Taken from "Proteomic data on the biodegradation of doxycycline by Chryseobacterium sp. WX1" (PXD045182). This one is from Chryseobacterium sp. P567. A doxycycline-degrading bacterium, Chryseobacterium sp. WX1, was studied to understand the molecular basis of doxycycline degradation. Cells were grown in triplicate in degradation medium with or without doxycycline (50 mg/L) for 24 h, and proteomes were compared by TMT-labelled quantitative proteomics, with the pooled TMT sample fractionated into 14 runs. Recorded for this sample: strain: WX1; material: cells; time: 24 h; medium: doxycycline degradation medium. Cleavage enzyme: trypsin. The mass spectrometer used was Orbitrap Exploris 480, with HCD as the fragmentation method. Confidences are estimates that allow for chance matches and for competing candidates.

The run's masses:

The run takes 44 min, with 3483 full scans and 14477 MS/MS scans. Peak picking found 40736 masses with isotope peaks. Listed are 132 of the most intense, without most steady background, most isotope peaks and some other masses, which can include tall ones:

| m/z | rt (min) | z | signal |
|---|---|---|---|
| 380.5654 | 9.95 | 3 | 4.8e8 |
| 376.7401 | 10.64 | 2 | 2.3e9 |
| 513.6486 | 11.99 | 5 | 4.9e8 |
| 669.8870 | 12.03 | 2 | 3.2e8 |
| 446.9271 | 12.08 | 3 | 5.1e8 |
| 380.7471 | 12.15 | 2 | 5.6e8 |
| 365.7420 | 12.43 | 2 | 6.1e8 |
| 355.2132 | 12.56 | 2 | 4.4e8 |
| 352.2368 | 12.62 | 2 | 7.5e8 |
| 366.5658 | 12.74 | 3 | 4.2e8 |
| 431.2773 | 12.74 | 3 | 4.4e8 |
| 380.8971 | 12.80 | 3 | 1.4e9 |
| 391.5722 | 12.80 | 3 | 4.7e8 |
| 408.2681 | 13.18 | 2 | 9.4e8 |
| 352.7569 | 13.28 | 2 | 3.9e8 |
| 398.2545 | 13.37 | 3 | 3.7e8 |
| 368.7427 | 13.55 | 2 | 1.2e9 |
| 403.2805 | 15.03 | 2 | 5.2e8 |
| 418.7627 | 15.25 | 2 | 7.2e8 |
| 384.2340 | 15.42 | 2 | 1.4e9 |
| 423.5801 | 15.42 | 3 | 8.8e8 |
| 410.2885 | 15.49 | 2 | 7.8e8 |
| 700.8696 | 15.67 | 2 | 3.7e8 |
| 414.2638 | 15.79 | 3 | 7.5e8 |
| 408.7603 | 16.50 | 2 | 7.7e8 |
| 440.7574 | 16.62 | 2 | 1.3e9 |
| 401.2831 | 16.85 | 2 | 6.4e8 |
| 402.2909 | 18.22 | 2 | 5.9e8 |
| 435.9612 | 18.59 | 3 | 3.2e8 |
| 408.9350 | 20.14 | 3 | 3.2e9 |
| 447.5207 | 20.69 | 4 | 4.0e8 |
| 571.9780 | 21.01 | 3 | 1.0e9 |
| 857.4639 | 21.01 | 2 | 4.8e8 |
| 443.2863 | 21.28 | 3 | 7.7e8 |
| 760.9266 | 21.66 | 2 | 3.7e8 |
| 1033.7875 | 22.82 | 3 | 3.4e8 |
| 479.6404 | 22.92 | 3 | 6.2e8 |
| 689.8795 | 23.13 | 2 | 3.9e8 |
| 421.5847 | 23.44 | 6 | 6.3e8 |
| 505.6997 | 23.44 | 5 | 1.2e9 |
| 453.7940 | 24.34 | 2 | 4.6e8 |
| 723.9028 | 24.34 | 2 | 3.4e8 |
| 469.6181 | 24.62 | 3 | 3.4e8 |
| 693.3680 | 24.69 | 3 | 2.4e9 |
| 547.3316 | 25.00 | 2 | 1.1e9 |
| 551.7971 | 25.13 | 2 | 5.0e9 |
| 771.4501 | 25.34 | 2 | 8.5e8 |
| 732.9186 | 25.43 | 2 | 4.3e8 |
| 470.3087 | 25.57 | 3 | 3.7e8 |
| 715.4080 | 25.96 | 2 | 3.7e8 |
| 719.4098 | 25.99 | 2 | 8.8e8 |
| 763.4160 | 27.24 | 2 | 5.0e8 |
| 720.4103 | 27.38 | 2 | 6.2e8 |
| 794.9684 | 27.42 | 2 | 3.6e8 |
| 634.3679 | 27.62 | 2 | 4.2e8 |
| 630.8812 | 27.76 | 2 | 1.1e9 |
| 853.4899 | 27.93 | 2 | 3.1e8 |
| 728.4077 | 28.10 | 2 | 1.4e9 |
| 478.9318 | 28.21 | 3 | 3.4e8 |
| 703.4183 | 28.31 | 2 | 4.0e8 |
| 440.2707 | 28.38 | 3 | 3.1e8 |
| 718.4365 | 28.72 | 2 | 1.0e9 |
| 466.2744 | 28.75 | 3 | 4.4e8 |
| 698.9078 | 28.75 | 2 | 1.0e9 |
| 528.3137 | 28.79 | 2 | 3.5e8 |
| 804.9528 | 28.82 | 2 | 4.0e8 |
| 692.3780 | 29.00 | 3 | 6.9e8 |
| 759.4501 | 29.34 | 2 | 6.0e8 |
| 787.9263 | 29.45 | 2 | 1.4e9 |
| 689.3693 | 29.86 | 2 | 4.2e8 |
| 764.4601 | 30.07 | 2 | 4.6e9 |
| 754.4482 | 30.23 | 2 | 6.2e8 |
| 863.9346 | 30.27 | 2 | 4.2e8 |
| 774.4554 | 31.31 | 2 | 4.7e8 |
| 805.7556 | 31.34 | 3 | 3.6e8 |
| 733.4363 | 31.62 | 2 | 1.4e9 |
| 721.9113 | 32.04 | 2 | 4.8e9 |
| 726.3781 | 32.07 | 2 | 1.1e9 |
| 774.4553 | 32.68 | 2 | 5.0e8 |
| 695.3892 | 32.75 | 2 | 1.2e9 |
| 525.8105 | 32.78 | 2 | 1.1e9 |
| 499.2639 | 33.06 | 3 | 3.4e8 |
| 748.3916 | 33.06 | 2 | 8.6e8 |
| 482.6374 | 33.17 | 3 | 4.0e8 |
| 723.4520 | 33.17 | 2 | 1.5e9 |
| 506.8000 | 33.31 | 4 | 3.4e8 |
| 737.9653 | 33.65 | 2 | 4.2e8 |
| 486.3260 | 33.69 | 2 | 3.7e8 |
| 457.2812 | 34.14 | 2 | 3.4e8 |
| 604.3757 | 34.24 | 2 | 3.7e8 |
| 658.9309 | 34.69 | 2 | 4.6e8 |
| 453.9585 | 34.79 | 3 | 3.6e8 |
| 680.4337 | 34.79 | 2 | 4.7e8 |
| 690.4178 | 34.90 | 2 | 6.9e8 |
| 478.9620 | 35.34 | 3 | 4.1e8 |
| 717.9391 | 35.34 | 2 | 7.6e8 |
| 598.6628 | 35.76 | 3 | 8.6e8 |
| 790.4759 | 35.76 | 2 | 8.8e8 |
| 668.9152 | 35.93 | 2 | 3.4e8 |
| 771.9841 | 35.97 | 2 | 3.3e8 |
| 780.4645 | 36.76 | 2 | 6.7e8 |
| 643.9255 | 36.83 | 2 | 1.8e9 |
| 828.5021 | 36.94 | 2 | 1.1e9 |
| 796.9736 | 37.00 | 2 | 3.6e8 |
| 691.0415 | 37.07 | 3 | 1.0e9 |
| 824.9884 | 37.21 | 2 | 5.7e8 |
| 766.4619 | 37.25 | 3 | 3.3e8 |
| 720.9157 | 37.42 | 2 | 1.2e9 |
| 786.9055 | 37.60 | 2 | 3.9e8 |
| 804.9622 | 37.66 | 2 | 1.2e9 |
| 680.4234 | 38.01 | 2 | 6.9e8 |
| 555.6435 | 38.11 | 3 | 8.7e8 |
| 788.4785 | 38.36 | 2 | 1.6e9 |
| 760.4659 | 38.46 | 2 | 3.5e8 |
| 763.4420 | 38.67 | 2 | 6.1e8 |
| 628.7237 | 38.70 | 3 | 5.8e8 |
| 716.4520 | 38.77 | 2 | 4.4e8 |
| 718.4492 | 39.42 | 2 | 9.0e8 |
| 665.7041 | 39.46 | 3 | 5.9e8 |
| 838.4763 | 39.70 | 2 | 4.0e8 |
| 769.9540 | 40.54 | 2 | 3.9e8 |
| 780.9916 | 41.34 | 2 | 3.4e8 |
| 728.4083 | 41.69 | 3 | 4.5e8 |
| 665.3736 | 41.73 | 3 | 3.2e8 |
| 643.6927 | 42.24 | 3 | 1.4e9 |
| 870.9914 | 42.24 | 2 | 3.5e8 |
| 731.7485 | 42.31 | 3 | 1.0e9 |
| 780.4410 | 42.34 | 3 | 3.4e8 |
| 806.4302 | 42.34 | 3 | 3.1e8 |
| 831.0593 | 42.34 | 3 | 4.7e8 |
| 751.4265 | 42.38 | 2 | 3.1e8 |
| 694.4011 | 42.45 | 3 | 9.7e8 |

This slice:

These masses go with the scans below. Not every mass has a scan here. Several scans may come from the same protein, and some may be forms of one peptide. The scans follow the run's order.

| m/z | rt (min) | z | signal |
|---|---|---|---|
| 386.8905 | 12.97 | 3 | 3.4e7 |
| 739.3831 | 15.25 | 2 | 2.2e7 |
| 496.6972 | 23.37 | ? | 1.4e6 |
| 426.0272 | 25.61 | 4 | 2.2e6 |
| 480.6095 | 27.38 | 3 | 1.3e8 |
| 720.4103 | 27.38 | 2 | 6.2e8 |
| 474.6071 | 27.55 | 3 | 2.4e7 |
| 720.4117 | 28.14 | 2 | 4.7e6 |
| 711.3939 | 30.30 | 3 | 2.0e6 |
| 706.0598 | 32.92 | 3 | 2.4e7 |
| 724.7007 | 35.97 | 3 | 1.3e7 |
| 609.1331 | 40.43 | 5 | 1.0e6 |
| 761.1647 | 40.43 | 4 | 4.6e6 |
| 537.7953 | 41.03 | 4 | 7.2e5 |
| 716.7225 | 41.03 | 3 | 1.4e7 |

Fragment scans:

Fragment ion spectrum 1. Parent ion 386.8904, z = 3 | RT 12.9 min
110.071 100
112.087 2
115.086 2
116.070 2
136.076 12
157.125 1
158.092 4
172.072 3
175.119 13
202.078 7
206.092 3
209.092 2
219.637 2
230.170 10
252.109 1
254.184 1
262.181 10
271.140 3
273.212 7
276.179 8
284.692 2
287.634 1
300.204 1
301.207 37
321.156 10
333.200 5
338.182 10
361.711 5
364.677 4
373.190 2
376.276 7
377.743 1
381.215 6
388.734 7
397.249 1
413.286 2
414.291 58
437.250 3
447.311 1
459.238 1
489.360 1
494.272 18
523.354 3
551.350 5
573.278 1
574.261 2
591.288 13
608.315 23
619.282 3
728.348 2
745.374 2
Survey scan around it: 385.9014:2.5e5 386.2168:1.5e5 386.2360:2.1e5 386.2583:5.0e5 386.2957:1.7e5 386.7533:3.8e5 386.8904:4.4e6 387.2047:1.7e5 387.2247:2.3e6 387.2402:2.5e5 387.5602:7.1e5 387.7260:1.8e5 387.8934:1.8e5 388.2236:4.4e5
Suggested sequence: (tmt)-ALHNGVYR
Assignment confidence: 99%
Annotation:
110.071  H immonium
112.087  R-NH3 immonium
136.076  Y immonium
158.092  y(1)-NH3
172.072  internal NG
175.119  y(1)
230.170  intact tag
252.109  internal HN
271.140  internal NGV
273.212  a(1)
276.179  b(3) 2+
301.207  b(1)
321.156  y(2)-NH3
333.200  b(4) 2+
338.182  y(2)
361.711  b(5) 2+
364.677  y(6)-NH3 2+
373.190  y(6) 2+
381.215  prec-NH3 3+
414.291  b(2)
437.250  y(3)
494.272  y(4)
523.354  a(3)
551.350  b(3)
591.288  y(5)-NH3
608.315  y(5)
728.348  y(6)-NH3
745.374  y(6)

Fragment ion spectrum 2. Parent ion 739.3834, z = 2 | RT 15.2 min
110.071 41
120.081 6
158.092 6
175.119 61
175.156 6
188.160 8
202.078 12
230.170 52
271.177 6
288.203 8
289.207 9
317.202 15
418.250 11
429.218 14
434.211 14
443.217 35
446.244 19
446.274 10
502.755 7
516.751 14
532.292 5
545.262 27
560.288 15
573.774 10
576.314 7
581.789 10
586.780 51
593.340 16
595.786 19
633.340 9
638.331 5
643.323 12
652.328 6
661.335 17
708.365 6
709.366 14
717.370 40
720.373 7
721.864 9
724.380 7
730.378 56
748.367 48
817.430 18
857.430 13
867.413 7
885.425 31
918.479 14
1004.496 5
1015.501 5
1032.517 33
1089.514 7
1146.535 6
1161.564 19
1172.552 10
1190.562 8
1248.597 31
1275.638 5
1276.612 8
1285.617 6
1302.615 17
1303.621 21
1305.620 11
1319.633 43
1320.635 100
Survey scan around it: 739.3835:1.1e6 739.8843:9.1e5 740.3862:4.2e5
Suggested sequence: (tmt)-SENTSHFGTIR
Assignment confidence: 99%
Annotation:
110.071  H immonium
120.081  F immonium
158.092  y(1)-NH3
175.119  y(1)
230.170  intact tag
271.177  y(2)-NH3
288.203  y(2)
289.207  a(1)
317.202  b(1)
418.250  a(2)
434.211  b(6)-H2O 2+
443.217  b(6) 2+
446.244  b(2)
446.274  y(4)
516.751  b(7) 2+
532.292  a(3)
545.262  b(8) 2+
560.288  b(3)
576.314  y(5)-NH3
586.780  b(9)-H2O 2+
593.340  y(5)
595.786  b(9) 2+
633.340  a(4)
643.323  b(4)-H2O
652.328  b(10) 2+
661.335  b(4)
720.373  a(5)
730.378  prec-H2O 2+
748.367  b(5)
817.430  y(7)
857.430  a(6)
867.413  b(6)-H2O
885.425  b(6)
918.479  y(8)
1015.501  y(9)-NH3
1032.517  y(9)
1089.514  b(8)
1161.564  y(10)
1172.552  b(9)-H2O
1190.562  b(9)

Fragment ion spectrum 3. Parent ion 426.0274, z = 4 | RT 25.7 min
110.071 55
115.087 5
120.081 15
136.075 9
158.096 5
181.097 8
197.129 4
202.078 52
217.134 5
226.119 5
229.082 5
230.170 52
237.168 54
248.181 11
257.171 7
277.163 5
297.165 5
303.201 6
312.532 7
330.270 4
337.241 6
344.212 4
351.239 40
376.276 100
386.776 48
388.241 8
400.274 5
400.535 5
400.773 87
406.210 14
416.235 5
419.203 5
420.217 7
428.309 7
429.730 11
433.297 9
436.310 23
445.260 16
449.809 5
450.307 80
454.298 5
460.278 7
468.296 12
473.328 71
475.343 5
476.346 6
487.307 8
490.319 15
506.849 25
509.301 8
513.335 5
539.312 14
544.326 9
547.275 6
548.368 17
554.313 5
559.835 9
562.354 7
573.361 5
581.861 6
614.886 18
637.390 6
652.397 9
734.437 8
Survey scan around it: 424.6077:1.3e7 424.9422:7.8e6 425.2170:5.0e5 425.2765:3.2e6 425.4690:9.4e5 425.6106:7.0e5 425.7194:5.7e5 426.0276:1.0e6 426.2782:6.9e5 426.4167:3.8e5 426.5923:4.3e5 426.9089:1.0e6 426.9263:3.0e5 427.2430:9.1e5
Suggested sequence: (tmt)-K(tmt)NVVLTDPK(tmt)
Assignment confidence: 80%
Not ruled out: other (prob. 20%)
Annotation:
230.170  intact tag
237.168  y(2) 2+
351.239  b(2) 2+
376.276  y(1)
400.773  b(3) 2+
450.307  b(4) 2+
473.328  y(2)
506.849  b(5) 2+
548.368  b(6)-H2O 2+
614.886  b(7) 2+

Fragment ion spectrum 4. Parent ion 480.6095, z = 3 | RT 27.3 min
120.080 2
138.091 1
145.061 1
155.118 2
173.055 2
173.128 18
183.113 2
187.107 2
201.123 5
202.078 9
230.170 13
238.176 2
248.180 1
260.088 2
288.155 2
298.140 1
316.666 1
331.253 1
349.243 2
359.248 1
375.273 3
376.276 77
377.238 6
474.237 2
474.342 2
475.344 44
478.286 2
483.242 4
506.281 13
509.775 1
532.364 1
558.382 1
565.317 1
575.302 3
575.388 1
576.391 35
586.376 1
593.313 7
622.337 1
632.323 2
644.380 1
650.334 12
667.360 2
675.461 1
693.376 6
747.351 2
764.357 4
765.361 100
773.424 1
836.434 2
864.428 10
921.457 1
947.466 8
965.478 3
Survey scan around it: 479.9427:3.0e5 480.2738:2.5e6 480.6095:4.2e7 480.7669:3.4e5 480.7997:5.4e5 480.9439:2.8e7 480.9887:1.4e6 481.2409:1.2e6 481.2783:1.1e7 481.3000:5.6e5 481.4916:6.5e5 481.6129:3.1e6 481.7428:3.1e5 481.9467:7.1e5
Suggested sequence: (tmt)-FESGDVTVK(tmt)
Assignment confidence: 99%
Annotation:
120.080  F immonium
145.061  internal SG
173.055  internal GD
173.128  internal VT-CO
183.113  internal VT-H2O
201.123  internal VT
230.170  intact tag
238.176  y(2) 2+
260.088  internal SGD
349.243  a(1)
359.248  y(1)-NH3
376.276  y(1)
377.238  b(1)
475.344  y(2)
478.286  a(2)
506.281  b(2)
558.382  y(3)-H2O
565.317  a(3)
575.302  b(3)-H2O
576.391  y(3)
593.313  b(3)
622.337  a(4)
632.323  b(4)-H2O
650.334  b(4)
675.461  y(4)
747.351  b(5)-H2O
765.361  b(5)
836.434  a(6)
864.428  b(6)
947.466  b(7)-H2O
965.478  b(7)

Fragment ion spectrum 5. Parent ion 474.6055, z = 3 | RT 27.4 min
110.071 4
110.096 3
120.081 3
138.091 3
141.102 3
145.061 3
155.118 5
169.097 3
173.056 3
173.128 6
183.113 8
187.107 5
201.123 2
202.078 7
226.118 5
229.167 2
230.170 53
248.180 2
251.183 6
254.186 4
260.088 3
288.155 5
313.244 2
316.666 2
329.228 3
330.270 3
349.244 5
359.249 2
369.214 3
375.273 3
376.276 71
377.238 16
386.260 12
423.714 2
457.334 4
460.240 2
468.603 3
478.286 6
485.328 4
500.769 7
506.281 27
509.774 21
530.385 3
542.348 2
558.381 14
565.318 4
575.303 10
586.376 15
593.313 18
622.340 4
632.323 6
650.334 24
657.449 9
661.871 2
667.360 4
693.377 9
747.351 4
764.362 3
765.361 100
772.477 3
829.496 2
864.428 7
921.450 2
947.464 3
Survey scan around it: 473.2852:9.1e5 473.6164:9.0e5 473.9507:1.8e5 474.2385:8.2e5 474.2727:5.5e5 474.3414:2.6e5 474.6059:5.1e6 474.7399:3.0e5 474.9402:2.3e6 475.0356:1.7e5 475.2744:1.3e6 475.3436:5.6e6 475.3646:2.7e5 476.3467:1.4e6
Suggested sequence: unassigned

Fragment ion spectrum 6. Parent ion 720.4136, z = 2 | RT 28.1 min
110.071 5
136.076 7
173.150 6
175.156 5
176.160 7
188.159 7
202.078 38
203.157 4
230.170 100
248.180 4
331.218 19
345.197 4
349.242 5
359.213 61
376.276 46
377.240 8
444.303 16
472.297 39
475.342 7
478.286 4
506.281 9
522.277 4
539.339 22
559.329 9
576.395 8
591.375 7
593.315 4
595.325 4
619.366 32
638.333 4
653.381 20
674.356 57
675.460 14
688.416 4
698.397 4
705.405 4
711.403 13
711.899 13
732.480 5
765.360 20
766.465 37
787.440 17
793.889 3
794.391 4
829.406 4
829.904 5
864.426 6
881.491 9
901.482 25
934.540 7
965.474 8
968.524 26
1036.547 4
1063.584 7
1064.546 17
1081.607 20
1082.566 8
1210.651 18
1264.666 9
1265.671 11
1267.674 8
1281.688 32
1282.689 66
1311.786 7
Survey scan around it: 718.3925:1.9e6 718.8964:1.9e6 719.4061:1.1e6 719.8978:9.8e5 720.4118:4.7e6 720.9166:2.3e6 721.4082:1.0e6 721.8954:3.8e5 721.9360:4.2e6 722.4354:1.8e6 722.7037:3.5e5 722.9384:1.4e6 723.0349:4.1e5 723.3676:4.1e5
Same neutral mass as scan 4, in a different charge state. The peaks in common include scan 4's b(3), b(5), b(6), b(7), y(1), y(2), y(3) and y(4).
Suggested sequence: (tmt)-FESGDVTVK(tmt)
Assignment confidence: 99%
Annotation:
230.170  intact tag
349.242  a(1)
376.276  y(1)
377.240  b(1)
475.342  y(2)
478.286  a(2)
506.281  b(2)
576.395  y(3)
593.315  b(3)
675.460  y(4)
711.403  prec-H2O 2+
711.899  prec-NH3 2+
765.360  b(5)
864.426  b(6)
934.540  y(7)
965.474  b(7)
1036.547  a(8)
1063.584  y(8)
1064.546  b(8)

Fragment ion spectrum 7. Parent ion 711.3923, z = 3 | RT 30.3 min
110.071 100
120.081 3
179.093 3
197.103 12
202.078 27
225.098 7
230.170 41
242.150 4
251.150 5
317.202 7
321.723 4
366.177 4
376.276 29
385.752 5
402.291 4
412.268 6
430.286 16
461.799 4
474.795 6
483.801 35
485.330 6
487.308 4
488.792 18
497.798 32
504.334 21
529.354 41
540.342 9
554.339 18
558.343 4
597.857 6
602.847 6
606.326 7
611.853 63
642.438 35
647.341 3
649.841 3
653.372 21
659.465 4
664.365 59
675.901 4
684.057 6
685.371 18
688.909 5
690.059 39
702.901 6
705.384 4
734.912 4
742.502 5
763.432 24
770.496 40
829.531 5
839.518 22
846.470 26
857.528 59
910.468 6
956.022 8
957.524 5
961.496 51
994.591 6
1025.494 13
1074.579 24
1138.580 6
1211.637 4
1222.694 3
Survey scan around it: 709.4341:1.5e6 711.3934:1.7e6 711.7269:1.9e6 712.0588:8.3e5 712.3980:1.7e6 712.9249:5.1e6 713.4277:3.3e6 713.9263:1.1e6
Suggested sequence: (tmt)-SIVLQSHLDM(ox)VC(cam)QK(tmt)
Assignment confidence: 99%
Annotation:
110.071  H immonium
197.103  internal SH-CO
225.098  internal SH
230.170  intact tag
242.150  internal LQ
251.150  internal HL
317.202  b(1)
366.177  internal HLD
376.276  y(1)
402.291  a(2)
430.286  b(2)
487.308  y(2)-NH3
488.792  b(7)-H2O 2+
497.798  b(7) 2+
504.334  y(2)
529.354  b(3)
554.339  b(8) 2+
602.847  b(9)-H2O 2+
611.853  b(9) 2+
642.438  b(4)
647.341  y(3)-NH3
664.365  y(3)
685.371  b(10) 2+
690.059  prec-CH4SO 3+
705.384  prec-H2O 3+
742.502  a(5)
763.432  y(4)
770.496  b(5)
829.531  a(6)
839.518  b(6)-H2O
846.470  y(5)-CH4SO
857.528  b(6)
910.468  y(5)
961.496  y(6)-CH4SO
994.591  b(7)
1025.494  y(6)
1074.579  y(7)-CH4SO
1138.580  y(7)
1211.637  y(8)-CH4SO
1222.694  b(9)

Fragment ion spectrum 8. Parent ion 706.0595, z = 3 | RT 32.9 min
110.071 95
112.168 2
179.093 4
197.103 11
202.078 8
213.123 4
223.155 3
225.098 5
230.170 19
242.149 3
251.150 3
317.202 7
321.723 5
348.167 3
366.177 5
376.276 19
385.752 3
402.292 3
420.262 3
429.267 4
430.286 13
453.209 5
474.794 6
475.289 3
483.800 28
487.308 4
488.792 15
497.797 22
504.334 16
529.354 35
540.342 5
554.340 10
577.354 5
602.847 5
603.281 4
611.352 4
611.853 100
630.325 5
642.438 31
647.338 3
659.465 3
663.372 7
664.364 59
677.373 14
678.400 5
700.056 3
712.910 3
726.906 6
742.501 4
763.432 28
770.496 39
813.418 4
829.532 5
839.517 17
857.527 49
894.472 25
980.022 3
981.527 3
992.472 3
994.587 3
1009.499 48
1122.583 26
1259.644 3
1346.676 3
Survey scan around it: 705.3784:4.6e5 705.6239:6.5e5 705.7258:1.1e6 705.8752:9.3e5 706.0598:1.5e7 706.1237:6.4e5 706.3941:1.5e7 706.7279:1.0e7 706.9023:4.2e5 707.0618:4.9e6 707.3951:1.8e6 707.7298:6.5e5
Against scan 7, this peptide measures about 16.00 Da lighter. The peaks in common include scan 7's b(7), b(7) 2+, b(8) 2+, b(9) 2+, y(1), y(2), y(3) and y(4). Moved by the same mass, divided by the ion's charge: scan 7's b(10) 2+ to 677.373, y(5) to 894.472, y(6) to 1009.499, y(7) to 1122.583.
Suggested sequence: (tmt)-SIVLQSHLDMVC(cam)QK(tmt)
Assignment confidence: 99%
Annotation:
110.071  H immonium
197.103  internal SH-CO
223.155  internal HL-CO
225.098  internal SH
230.170  intact tag
242.149  internal LQ
251.150  internal HL
317.202  b(1)
366.177  internal HLD
376.276  y(1)
402.292  a(2)
430.286  b(2)
453.209  internal SHLD
487.308  y(2)-NH3
488.792  b(7)-H2O 2+
497.797  b(7) 2+
504.334  y(2)
529.354  b(3)
554.340  b(8) 2+
602.847  b(9)-H2O 2+
611.853  b(9) 2+
630.325  y(8) 2+
642.438  b(4)
647.338  y(3)-NH3
664.364  y(3)
677.373  b(10) 2+
700.056  prec-H2O 3+
726.906  b(11) 2+
742.501  a(5)
763.432  y(4)
770.496  b(5)
829.532  a(6)
839.517  b(6)-H2O
857.527  b(6)
894.472  y(5)
992.472  y(6)-NH3
994.587  b(7)
1009.499  y(6)
1122.583  y(7)
1259.644  y(8)
1346.676  y(9)

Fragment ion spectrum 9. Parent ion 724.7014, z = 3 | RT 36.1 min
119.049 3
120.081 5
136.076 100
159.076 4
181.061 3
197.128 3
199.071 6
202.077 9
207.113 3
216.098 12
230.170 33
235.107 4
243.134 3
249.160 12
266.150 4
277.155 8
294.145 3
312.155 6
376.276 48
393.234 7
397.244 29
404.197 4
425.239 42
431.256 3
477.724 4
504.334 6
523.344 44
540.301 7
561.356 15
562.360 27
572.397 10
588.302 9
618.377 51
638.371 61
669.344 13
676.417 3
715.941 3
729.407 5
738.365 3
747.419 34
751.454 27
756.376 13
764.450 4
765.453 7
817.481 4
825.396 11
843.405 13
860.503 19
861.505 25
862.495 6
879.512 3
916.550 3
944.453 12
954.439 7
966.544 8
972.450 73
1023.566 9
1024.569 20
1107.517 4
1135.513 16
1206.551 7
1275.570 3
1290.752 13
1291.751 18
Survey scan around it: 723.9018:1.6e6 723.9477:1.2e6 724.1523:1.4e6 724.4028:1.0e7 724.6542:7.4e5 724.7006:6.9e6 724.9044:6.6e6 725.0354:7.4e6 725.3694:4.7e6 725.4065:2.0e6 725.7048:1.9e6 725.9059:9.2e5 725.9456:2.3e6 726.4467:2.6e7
Suggested sequence: (tmt)-YFESSEYASQIDFK(tmt)
Assignment confidence: 99%
Annotation:
120.081  F immonium
136.076  Y immonium
159.076  internal AS
207.113  internal YA-CO
216.098  internal SQ
230.170  intact tag
235.107  internal YA
376.276  y(1)
393.234  b(1)
431.256  y(5)-H2O 2+
523.344  y(2)
540.301  b(2)
638.371  y(3)
669.344  b(3)
738.365  b(4)-H2O
751.454  y(4)
756.376  b(4)
825.396  b(5)-H2O
843.405  b(5)
861.505  y(5)-H2O
879.512  y(5)
944.453  a(6)
954.439  b(6)-H2O
966.544  y(6)
972.450  b(6)
1107.517  a(7)
1135.513  b(7)
1206.551  b(8)
1275.570  b(9)-H2O

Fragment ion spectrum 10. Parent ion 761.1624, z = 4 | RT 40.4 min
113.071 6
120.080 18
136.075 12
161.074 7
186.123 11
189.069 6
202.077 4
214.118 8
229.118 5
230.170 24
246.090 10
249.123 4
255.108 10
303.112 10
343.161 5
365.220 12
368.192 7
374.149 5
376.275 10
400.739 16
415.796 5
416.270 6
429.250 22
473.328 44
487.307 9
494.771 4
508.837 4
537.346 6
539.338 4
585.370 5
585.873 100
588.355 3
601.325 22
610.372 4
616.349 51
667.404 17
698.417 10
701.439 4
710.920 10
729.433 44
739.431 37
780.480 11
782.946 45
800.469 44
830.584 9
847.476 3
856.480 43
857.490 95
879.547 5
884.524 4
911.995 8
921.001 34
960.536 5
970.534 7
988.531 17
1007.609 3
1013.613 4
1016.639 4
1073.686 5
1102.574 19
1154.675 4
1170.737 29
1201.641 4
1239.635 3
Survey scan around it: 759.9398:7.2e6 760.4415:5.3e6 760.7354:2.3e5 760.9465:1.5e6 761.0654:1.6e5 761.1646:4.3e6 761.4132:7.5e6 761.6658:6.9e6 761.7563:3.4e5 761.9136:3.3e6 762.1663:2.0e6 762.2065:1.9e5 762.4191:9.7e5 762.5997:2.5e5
Suggested sequence: (tmt)-SVAELAGMNVEFSGSYPGWK(tmt)PK(tmt)
Assignment confidence: 99%
Annotation:
120.080  F immonium
136.075  Y immonium
161.074  internal GM-CO
186.123  internal NV-CO
189.069  internal GM
214.118  internal NV
229.118  internal VE
230.170  intact tag
246.090  internal MN
303.112  internal GMN
343.161  internal NVE
374.149  internal AGMN
376.275  y(1)
415.796  y(3) 2+
416.270  b(2)
473.328  y(2)
487.307  b(3)
508.837  y(4) 2+
537.346  y(5) 2+
585.873  y(6) 2+
588.355  a(4)
616.349  b(4)
667.404  y(7) 2+
698.417  internal PGWK(tmt)
701.439  a(5)
710.920  y(8) 2+
729.433  b(5)
739.431  y(9) 2+
782.946  y(10) 2+
800.469  b(6)
830.584  y(3)
847.476  y(11)-H2O 2+
856.480  y(11) 2+
857.490  b(7)
911.995  y(12)-H2O 2+
921.001  y(12) 2+
960.536  a(8)
970.534  y(13) 2+
988.531  b(8)
1073.686  y(5)
1102.574  b(9)
1170.737  y(6)
1201.641  b(10)

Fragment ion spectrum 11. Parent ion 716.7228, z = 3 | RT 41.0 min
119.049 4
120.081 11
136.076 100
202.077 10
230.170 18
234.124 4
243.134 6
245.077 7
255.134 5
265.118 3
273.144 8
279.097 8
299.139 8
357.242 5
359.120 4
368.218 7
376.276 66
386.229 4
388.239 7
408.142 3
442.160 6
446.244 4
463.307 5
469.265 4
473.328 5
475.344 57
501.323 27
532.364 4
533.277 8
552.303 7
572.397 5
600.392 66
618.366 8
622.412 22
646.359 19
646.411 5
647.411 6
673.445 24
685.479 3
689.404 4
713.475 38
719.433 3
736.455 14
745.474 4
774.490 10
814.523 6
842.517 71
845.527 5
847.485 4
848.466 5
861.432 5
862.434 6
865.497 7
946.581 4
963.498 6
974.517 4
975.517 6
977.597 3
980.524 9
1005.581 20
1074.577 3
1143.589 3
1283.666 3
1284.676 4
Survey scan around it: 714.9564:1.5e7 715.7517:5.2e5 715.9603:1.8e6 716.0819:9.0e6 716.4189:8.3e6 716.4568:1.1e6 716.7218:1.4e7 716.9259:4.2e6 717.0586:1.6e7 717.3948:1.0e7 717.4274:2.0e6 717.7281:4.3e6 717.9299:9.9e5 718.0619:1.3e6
Suggested sequence: (tmt)-GTIVIEYYDENFVK(tmt)
Assignment confidence: 99%
Annotation:
120.081  F immonium
136.076  Y immonium
230.170  intact tag
243.134  internal IE
245.077  internal DE
279.097  internal YD
359.120  internal DEN
376.276  y(1)
388.239  b(2)
408.142  internal YDE
442.160  internal YYD
473.328  a(3)
475.344  y(2)
501.323  b(3)
572.397  a(4)
600.392  b(4)
622.412  y(3)
685.479  a(5)
713.475  b(5)
719.433  y(4)-NH3
736.455  y(4)
814.523  a(6)
842.517  b(6)
847.485  y(5)-H2O
848.466  y(5)-NH3
865.497  y(5)
963.498  y(6)-NH3
980.524  y(6)
1005.581  b(7)
1074.577  prec 2+
1143.589  y(7)
1283.666  b(9)
1284.676  b(9) M+1

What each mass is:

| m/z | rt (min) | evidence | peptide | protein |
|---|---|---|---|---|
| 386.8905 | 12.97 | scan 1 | (tmt)-ALHNGVYR | Cytosol non-specific dipeptidase (A0A411DQ37) |
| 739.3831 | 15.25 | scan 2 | (tmt)-SENTSHFGTIR | YceI family protein (A0A411DQ44) |
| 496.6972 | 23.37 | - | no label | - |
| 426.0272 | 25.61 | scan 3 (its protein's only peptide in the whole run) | (tmt)-K(tmt)NVVLTDPK(tmt) (uncertain) | Organic solvent tolerance protein OstA (A0A411DJX8), if the peptide is right (rests on one peptide) |
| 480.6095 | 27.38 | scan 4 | (tmt)-FESGDVTVK(tmt) | YceI family protein (A0A411DQ44) |
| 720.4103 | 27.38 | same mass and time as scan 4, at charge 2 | (tmt)-FESGDVTVK(tmt) | YceI family protein (A0A411DQ44) |
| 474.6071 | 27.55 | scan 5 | no label | - |
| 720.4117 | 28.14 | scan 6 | (tmt)-FESGDVTVK(tmt) | YceI family protein (A0A411DQ44) |
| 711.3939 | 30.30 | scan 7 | (tmt)-SIVLQSHLDM(ox)VC(cam)QK(tmt) | Cytosol non-specific dipeptidase (A0A411DQ37) |
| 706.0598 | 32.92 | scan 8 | (tmt)-SIVLQSHLDMVC(cam)QK(tmt) | Cytosol non-specific dipeptidase (A0A411DQ37) |
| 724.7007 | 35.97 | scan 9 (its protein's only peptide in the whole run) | (tmt)-YFESSEYASQIDFK(tmt) | O-methyltransferase (A0A411DHW4) (rests on one peptide) |
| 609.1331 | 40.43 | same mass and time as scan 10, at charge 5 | (tmt)-SVAELAGMNVEFSGSYPGWK(tmt)PK(tmt) | Cytosol non-specific dipeptidase (A0A411DQ37) |
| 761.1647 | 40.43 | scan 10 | (tmt)-SVAELAGMNVEFSGSYPGWK(tmt)PK(tmt) | Cytosol non-specific dipeptidase (A0A411DQ37) |
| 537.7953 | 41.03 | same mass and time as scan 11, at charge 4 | (tmt)-GTIVIEYYDENFVK(tmt) | def |
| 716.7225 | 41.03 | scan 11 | (tmt)-GTIVIEYYDENFVK(tmt) | def |

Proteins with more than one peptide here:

- Scans 1, 7, 8 and 10: 3 peptides of Cytosol non-specific dipeptidase (EU348_15410, A0A411DQ37, Chryseobacterium indologenes). These scans cover residues 69-82, 321-328 and 376-397 of its 480 residues.
- Scans 2, 4 and 6: 2 peptides of YceI family protein (EU348_15375, A0A411DQ44, Chryseobacterium indologenes). These scans cover residues 63-82 of its 219 residues.